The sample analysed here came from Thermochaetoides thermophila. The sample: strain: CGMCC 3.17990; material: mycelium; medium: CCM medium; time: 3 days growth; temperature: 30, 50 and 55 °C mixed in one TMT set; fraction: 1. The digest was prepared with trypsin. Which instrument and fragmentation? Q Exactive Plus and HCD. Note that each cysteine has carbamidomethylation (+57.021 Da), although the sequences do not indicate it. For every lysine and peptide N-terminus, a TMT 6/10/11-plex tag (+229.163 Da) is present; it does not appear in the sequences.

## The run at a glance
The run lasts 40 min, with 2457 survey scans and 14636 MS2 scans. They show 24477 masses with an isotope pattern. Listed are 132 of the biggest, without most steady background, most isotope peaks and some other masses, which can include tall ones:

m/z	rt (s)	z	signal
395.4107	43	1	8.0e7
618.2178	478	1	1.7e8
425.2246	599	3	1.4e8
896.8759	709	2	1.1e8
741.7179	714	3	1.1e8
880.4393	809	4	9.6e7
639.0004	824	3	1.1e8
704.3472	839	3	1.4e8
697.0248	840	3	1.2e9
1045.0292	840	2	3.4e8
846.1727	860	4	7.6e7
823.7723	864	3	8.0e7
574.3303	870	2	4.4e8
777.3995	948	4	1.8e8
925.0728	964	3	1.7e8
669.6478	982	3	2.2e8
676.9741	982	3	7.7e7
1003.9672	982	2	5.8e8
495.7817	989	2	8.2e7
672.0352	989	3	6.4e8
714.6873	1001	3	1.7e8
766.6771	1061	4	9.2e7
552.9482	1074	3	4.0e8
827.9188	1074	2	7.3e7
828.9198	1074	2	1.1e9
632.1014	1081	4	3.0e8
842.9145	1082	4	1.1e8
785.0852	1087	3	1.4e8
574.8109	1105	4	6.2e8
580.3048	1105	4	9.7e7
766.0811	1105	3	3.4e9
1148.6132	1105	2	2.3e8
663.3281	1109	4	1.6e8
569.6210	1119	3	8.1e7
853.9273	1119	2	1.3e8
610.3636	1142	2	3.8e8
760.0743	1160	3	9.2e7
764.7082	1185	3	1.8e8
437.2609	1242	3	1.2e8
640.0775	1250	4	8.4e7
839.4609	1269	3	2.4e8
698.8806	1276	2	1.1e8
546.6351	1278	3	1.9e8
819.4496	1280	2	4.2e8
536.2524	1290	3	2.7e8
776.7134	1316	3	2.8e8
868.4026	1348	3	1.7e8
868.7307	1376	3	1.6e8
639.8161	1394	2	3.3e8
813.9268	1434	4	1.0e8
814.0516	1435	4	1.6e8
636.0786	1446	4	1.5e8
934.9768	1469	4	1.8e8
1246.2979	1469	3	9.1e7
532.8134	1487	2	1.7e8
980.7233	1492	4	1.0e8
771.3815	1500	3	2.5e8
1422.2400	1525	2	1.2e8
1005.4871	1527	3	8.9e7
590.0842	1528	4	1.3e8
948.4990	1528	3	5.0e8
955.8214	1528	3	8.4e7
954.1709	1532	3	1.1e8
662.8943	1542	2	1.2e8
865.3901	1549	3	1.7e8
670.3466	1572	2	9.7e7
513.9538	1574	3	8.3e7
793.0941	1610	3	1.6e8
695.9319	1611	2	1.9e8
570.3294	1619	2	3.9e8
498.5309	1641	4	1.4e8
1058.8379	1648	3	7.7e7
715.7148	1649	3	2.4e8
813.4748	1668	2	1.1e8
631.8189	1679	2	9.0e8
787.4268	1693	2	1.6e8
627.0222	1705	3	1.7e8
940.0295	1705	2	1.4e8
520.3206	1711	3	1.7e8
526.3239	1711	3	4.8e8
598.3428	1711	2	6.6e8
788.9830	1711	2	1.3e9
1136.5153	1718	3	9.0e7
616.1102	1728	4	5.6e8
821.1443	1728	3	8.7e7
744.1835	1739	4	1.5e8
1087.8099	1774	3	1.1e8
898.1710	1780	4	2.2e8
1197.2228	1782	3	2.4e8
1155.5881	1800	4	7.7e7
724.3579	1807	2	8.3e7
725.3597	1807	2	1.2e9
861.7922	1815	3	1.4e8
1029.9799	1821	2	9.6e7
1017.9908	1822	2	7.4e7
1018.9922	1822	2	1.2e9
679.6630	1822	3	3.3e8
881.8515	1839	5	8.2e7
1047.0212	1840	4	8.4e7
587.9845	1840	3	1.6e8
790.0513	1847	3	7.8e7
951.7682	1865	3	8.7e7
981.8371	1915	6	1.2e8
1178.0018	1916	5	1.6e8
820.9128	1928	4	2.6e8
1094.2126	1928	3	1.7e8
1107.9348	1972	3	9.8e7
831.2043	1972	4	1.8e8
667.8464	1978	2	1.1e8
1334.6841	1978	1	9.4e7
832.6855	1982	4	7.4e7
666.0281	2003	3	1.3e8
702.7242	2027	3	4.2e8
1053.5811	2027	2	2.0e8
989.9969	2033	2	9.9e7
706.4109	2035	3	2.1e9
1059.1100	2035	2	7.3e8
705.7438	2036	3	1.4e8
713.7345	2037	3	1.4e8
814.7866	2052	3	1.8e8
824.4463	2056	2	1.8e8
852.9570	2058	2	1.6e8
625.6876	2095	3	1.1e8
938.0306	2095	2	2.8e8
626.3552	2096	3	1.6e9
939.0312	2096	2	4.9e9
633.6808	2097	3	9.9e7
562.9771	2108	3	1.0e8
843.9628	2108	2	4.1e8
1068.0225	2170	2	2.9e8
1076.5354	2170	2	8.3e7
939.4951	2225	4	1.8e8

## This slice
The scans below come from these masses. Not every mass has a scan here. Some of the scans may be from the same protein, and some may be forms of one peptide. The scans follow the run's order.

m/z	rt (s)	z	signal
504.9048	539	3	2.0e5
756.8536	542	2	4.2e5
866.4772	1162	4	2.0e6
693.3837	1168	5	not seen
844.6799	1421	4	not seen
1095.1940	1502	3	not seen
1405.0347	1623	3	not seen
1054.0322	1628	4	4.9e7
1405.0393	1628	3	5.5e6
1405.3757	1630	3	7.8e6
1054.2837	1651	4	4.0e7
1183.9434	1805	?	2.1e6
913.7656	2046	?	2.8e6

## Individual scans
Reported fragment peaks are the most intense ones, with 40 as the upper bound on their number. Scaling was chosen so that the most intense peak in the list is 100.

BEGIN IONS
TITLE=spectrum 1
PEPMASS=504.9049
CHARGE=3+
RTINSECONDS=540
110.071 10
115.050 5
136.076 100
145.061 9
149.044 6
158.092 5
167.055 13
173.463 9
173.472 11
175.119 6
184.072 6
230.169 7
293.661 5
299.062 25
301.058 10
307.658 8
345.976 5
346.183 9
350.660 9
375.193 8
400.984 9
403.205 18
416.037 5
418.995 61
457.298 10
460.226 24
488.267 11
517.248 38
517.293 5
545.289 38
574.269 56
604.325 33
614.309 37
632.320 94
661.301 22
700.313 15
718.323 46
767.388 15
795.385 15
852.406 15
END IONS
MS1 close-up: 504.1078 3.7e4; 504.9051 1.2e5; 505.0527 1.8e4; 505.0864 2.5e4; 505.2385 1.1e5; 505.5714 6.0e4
Top candidate: GSGGGSYGSGGGGGGGR
Assignment confidence: 99%
Could also be: none
Protein: Keratin, type II cytoskeletal 1 (KRT1, P04264, Homo sapiens) (or a close relative), a common contaminant
Peak annotations:
175.119 → y1
346.183 → y4
403.205 → y5
460.226 → y6
517.248 → y7
574.269 → y8
661.301 → y9
718.323 → y10
488.267 → b4
545.289 → b5
632.320 → b6
795.385 → b7
852.406 → b8
158.092 → y1-NH3
700.313 → y10-H2O
350.660 → y10-H2O²⁺
614.309 → b6-H2O
517.293 → a5
604.325 → a6
767.388 → a7
115.050 → GG internal
145.061 → SG internal
136.076 → immonium Y
230.169 → cleaved tag

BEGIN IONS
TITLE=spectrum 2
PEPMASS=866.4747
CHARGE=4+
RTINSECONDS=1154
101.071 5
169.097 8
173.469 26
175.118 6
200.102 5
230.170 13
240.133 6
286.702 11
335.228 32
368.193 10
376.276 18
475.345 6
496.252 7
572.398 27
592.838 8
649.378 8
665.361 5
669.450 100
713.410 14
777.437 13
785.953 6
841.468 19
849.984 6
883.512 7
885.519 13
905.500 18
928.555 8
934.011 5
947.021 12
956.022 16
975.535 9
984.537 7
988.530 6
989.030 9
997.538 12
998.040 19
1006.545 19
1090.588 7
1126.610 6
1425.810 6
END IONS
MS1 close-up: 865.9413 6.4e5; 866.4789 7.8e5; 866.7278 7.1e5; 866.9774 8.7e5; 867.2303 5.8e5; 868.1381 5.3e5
Top candidate: KEPDQQLQQQQTTPAAQQASEPPVK
Assignment confidence: 99%
Could also be: none
Protein: non-specific serine/threonine protein kinase (CTHT_0025530, G0S601, Chaetomium thermophilum)
Peak annotations:
376.276 → y1
475.345 → y2
572.398 → y3
286.702 → y3²⁺
669.450 → y4
335.228 → y4²⁺
885.519 → y6
928.555 → b4
592.838 → b6²⁺
649.378 → b7²⁺
1425.810 → b8
713.410 → b8²⁺
777.437 → b9²⁺
841.468 → b10²⁺
905.500 → b11²⁺
956.022 → b12²⁺
1006.545 → b13²⁺
1090.588 → b15²⁺
947.021 → b12-H2O²⁺
997.538 → b13-H2O²⁺
998.040 → b13-NH3²⁺
169.097 → PA internal
200.102 → AQ internal
240.133 → PAA internal
368.193 → PAAQ internal
496.252 → PAAQQ internal
101.071 → immonium Q
230.170 → cleaved tag

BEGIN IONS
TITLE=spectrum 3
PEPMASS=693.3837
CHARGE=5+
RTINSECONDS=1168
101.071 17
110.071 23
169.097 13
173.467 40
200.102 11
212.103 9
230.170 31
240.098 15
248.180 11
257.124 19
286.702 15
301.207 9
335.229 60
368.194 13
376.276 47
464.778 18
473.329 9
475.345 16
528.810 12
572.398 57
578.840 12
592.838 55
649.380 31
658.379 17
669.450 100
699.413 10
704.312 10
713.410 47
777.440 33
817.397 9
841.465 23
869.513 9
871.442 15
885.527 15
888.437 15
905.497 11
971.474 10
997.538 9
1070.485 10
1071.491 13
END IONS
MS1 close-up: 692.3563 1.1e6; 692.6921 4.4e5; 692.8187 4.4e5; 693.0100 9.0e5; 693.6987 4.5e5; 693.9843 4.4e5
Same neutral mass as scan 2, in a different charge state and at about the same time. The peaks in common include scan 2's b11²⁺, y1, y2, y3, y3²⁺, y4, y4²⁺ and y6.
Top candidate: KEPDQQLQQQQTTPAAQQASEPPVK
Assignment confidence: 99%
Could also be: none
Protein: non-specific serine/threonine protein kinase (CTHT_0025530, G0S601, Chaetomium thermophilum)
Peak annotations:
376.276 → y1
475.345 → y2
572.398 → y3
286.702 → y3²⁺
669.450 → y4
335.229 → y4²⁺
885.527 → y6
464.778 → b4²⁺
528.810 → b5²⁺
592.838 → b6²⁺
649.380 → b7²⁺
713.410 → b8²⁺
777.440 → b9²⁺
841.465 → b10²⁺
905.497 → b11²⁺
997.538 → b13-H2O²⁺
169.097 → PA internal
200.102 → AQ internal
257.124 → QQ internal
368.194 → PAAQ internal
101.071 → immonium Q
230.170 → cleaved tag

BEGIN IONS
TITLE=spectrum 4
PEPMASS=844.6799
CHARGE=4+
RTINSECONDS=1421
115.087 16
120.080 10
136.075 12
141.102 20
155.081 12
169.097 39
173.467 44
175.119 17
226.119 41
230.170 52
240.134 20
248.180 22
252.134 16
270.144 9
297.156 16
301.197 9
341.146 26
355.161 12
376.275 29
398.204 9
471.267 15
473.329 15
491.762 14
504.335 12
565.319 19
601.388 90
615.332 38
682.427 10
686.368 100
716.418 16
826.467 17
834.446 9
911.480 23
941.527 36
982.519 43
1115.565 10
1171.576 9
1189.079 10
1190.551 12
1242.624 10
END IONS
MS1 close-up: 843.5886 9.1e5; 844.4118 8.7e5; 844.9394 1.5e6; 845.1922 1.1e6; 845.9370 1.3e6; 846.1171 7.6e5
Top candidate: DAAGAAPQAPATQPTEATAAIADDPGADPQK
Assignment confidence: 90%
Could also be: none
Protein: Inositol hexakisphosphate and diphosphoinositol-pentakisphosphate kinase (CTHT_0038070, G0S899, Chaetomium thermophilum)
Peak annotations:
376.275 → y1
504.335 → y2
601.388 → y3
301.197 → y3²⁺
716.418 → y4
941.527 → y7
471.267 → y7²⁺
1171.576 → y9
1242.624 → y10
615.332 → b5
686.368 → b6
911.480 → b8
982.519 → b9
826.467 → y6-H2O
141.102 → AP-CO internal
155.081 → PG internal
169.097 → AP internal
226.119 → PQ internal
240.134 → AAP internal
252.134 → PAT-H2O internal
270.144 → PAT internal
297.156 → APQ internal
341.146 → DPQ internal
398.204 → PATQ internal
230.170 → cleaved tag

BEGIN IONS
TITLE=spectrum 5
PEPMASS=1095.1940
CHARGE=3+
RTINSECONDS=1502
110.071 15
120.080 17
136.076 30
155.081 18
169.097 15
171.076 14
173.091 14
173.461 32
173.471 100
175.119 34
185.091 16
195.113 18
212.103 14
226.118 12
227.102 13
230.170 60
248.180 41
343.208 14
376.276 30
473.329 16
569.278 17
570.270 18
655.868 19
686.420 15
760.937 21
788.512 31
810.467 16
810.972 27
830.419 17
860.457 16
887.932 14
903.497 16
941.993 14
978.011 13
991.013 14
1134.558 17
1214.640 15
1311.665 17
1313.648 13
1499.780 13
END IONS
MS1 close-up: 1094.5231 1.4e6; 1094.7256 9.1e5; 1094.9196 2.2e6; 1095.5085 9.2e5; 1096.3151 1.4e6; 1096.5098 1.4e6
Top candidate: no peptide assigned

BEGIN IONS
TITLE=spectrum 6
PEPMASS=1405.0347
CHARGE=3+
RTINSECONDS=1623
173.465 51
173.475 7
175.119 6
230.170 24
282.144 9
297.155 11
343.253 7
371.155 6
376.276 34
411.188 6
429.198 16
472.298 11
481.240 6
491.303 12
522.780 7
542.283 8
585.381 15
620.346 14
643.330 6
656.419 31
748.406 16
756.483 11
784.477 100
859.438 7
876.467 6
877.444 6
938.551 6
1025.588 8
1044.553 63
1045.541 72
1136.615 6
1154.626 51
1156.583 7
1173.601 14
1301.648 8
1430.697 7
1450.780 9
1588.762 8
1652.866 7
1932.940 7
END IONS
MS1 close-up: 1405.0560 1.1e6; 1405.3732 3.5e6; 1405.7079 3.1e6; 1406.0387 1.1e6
Top candidate: LELAQPGSEPAQTTPTTEITTTQSAEQQ(deam)PAQQEDK
Assignment confidence: 80%
Could also be: LELAQPGSEPAQTTPTTEITTTQSAEQQPAQ(deam)QEDK [15%]
Positional isomers that this scan does not fully resolve.
Protein: Uncharacterized protein (CTHT_0021640, G0S3L0, Chaetomium thermophilum)
Peak annotations (top candidate):
376.276 → y1
491.303 → y2
620.346 → y3
748.406 → y4
876.467 → y5
1044.553 → y7
522.780 → y7²⁺
1173.601 → y8
1301.648 → y9
1430.697 → y10
1588.762 → y12
343.253 → b1
472.298 → b2
585.381 → b3
656.419 → b4
784.477 → b5
938.551 → b7
1025.588 → b8
1154.626 → b9
1450.780 → b12
1652.866 → b14
859.438 → y5-NH3
1136.615 → b9-H2O
756.483 → a5
297.155 → AQP internal
371.155 → PGSE internal
429.198 → PTTE internal
542.283 → PTTEI internal
643.330 → PTTEIT internal
230.170 → cleaved tag

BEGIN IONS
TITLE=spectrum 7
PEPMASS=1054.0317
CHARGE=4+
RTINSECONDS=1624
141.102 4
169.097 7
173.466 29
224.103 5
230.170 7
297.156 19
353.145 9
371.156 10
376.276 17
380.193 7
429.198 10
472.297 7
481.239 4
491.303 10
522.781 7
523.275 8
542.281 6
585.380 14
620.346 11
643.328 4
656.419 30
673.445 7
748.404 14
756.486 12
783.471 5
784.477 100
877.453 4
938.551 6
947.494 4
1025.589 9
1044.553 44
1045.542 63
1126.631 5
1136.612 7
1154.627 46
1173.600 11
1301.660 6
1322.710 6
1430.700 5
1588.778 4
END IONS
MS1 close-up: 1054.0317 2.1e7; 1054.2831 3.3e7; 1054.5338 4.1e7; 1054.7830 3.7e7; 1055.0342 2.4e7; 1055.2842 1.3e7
Top candidate: LELAQPGSEPAQTTPTTEITTTQSAEQQ(deam)PAQQEDK
Assignment confidence: 65%
Could also be: LELAQPGSEPAQTTPTTEITTTQSAEQQPAQ(deam)QEDK [25%]; LELAQPGSEPAQTTPTTEITTTQSAEQ(deam)QPAQQEDK [5%]
Positional isomers that this scan does not fully resolve.
Protein: Uncharacterized protein (CTHT_0021640, G0S3L0, Chaetomium thermophilum)
Peak annotations (top candidate):
376.276 → y1
491.303 → y2
620.346 → y3
748.404 → y4
947.494 → y6
1044.553 → y7
522.781 → y7²⁺
1173.600 → y8
1301.660 → y9
1430.700 → y10
1588.778 → y12
472.297 → b2
585.380 → b3
656.419 → b4
784.477 → b5
938.551 → b7
1025.589 → b8
1154.627 → b9
1322.710 → b11
1136.612 → b9-H2O
756.486 → a5
1126.631 → a9
141.102 → PA-CO internal
169.097 → PA internal
297.156 → AQP internal
371.156 → PGSE internal
429.198 → PTTE internal
542.281 → PTTEI internal
643.328 → PTTEIT internal
230.170 → cleaved tag

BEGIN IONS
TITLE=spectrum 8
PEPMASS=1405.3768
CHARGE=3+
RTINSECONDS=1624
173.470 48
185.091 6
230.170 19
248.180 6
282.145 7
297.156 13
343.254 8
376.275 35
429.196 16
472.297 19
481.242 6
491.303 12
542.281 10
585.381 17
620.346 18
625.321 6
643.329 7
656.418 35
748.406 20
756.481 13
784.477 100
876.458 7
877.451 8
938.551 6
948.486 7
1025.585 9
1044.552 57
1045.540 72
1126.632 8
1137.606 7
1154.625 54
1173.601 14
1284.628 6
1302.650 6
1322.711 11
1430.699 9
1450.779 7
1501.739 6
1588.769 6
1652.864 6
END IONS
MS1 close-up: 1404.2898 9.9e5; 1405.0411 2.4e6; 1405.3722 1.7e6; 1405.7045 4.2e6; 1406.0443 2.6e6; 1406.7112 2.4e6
Top candidate: LELAQPGSEPAQTTPTTEITTTQSAEQQPAQ(deam)QEDK picked at isotope +1
Assignment confidence: 85%
Could also be: something unlisted [15%]
Protein: Uncharacterized protein (CTHT_0021640, G0S3L0, Chaetomium thermophilum)
Peak annotations:
376.275 → y1
491.303 → y2
620.346 → y3
748.406 → y4
877.451 → y5
948.486 → y6
1045.540 → y7
1173.601 → y8
1430.699 → y10
1501.739 → y11
1588.769 → y12
343.254 → b1
472.297 → b2
585.381 → b3
656.418 → b4
784.477 → b5
938.551 → b7
1025.585 → b8
1154.625 → b9
1322.711 → b11
1450.779 → b12
1652.864 → b14
1284.628 → y9-NH3
1137.606 → b9-NH3
756.481 → a5
1126.632 → a9
297.156 → AQP internal
429.196 → PTTE internal
542.281 → PTTEI internal
643.329 → PTTEIT internal
230.170 → cleaved tag

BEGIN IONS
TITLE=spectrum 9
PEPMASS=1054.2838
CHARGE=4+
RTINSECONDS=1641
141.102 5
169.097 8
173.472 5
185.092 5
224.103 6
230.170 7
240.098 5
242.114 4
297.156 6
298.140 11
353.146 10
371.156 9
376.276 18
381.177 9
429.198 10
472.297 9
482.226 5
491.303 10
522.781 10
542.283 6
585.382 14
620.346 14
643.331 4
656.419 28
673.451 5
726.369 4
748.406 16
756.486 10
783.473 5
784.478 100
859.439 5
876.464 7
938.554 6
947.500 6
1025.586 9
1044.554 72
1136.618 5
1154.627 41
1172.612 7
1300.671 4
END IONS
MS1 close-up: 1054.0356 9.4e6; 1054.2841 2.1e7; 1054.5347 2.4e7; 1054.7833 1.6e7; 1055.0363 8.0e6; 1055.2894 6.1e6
Top candidate: LELAQPGSEPAQ(deam)TTPTTEITTTQSAEQQPAQQEDK picked at isotope +1
Assignment confidence: 45%
Could also be: LELAQPGSEPAQTTPTTEITTTQ(deam)SAEQQPAQQEDK picked at isotope +1 [45%]
Protein: Uncharacterized protein (CTHT_0021640, G0S3L0, Chaetomium thermophilum)
Peak annotations (top candidate):
376.276 → y1
491.303 → y2
620.346 → y3
748.406 → y4
876.464 → y5
947.500 → y6
1044.554 → y7
522.781 → y7²⁺
1172.612 → y8
1300.671 → y9
472.297 → b2
585.382 → b3
656.419 → b4
784.478 → b5
938.554 → b7
1025.586 → b8
1154.627 → b9
859.439 → y5-NH3
1136.618 → b9-H2O
756.486 → a5
141.102 → PA-CO internal
169.097 → PA internal
224.103 → PGS-H2O internal
242.114 → PGS internal
297.156 → AQP internal
298.140 → EPA internal
371.156 → PGSE internal
429.198 → Q(deam)TTP internal
542.283 → PTTEI internal
643.331 → PTTEIT internal
230.170 → cleaved tag

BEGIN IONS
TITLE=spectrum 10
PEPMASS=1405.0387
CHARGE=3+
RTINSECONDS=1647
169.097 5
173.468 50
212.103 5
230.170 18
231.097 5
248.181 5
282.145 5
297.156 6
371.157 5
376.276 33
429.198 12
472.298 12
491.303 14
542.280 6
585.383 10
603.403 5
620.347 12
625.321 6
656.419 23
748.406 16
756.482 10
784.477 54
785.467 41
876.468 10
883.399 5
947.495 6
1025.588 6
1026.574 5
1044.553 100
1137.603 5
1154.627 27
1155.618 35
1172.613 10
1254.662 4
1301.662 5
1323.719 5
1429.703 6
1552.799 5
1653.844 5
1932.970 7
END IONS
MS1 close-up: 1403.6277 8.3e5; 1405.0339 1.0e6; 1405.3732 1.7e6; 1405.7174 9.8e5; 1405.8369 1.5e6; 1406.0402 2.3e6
Top candidate: LELAQ(deam)PGSEPAQTTPTTEITTTQSAEQQPAQQEDK
Assignment confidence: 50%
Could also be: LELAQPGSEPAQ(deam)TTPTTEITTTQSAEQQPAQQEDK [25%]; something unlisted [25%]
Positional isomers that this scan does not fully resolve.
Protein: Uncharacterized protein (CTHT_0021640, G0S3L0, Chaetomium thermophilum), if the peptide is right
Peak annotations (top candidate):
376.276 → y1
491.303 → y2
620.347 → y3
748.406 → y4
876.468 → y5
947.495 → y6
1044.553 → y7
1172.613 → y8
1429.703 → y10
472.298 → b2
585.383 → b3
656.419 → b4
785.467 → b5
1026.574 → b8
1155.618 → b9
1323.719 → b11
1552.799 → b13
1653.844 → b14
1137.603 → b9-H2O
169.097 → PA internal
231.097 → TE internal
297.156 → PAQ internal
371.157 → Q(deam)PGS internal
429.198 → PTTE internal
542.280 → PTTEI internal
230.170 → cleaved tag

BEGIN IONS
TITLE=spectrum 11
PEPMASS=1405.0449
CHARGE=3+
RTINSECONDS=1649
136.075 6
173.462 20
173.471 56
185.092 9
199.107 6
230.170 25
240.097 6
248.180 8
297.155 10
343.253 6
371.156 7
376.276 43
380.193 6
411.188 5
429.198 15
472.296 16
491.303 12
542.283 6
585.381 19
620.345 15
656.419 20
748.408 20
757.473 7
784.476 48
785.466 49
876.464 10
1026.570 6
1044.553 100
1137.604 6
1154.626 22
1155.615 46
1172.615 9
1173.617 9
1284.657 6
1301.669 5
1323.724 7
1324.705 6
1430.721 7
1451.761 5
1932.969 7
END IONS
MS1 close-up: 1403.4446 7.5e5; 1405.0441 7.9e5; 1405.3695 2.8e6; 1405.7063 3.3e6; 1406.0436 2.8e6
Top candidate: LELAQ(deam)PGSEPAQTTPTTEITTTQSAEQQPAQQEDK
Assignment confidence: 80%
Could also be: something unlisted [20%]
Protein: Uncharacterized protein (CTHT_0021640, G0S3L0, Chaetomium thermophilum), if the peptide is right
Peak annotations:
376.276 → y1
491.303 → y2
620.345 → y3
748.408 → y4
876.464 → y5
1044.553 → y7
1172.615 → y8
343.253 → b1
472.296 → b2
585.381 → b3
656.419 → b4
785.466 → b5
1026.570 → b8
1155.615 → b9
1451.761 → b12
1137.604 → b9-H2O
199.107 → TP internal
297.155 → PAQ internal
371.156 → Q(deam)PGS internal
429.198 → PTTE internal
542.283 → PTTEI internal
230.170 → cleaved tag
1173.617 → y8 13C

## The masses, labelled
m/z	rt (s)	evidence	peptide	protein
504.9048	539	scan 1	GSGGGSYGSGGGGGGGR	KRT1 of Homo sapiens (or a close relative), a contaminant
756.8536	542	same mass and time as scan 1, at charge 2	GSGGGSYGSGGGGGGGR	KRT1 of Homo sapiens (or a close relative), a contaminant
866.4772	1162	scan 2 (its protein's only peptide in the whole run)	KEPDQQLQQQQTTPAAQQASEPPVK	non-specific serine/threonine protein kinase (G0S601) (rests on one peptide)
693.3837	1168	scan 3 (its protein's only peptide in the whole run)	KEPDQQLQQQQTTPAAQQASEPPVK	non-specific serine/threonine protein kinase (G0S601) (rests on one peptide)
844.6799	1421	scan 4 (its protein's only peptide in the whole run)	DAAGAAPQAPATQPTEATAAIADDPGADPQK	Inositol hexakisphosphate and diphosphoinositol-pentakisphosphate kinase (G0S899) (rests on one peptide)
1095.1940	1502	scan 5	unassigned	-
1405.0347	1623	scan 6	LELAQPGSEPAQTTPTTEITTTQSAEQQ(deam)PAQQEDK (site uncertain)	Uncharacterized protein (G0S3L0)
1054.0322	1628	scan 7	LELAQPGSEPAQTTPTTEITTTQSAEQQ(deam)PAQQEDK (site uncertain)	Uncharacterized protein (G0S3L0)
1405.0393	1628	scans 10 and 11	LELAQ(deam)PGSEPAQTTPTTEITTTQSAEQQPAQQEDK (uncertain)	Uncharacterized protein (G0S3L0), if the peptide is right
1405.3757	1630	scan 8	LELAQPGSEPAQTTPTTEITTTQSAEQQPAQ(deam)QEDK picked at isotope +1	Uncharacterized protein (G0S3L0)
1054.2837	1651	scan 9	LELAQPGSEPAQ(deam)TTPTTEITTTQSAEQQPAQQEDK picked at isotope +1 (uncertain)	Uncharacterized protein (G0S3L0)
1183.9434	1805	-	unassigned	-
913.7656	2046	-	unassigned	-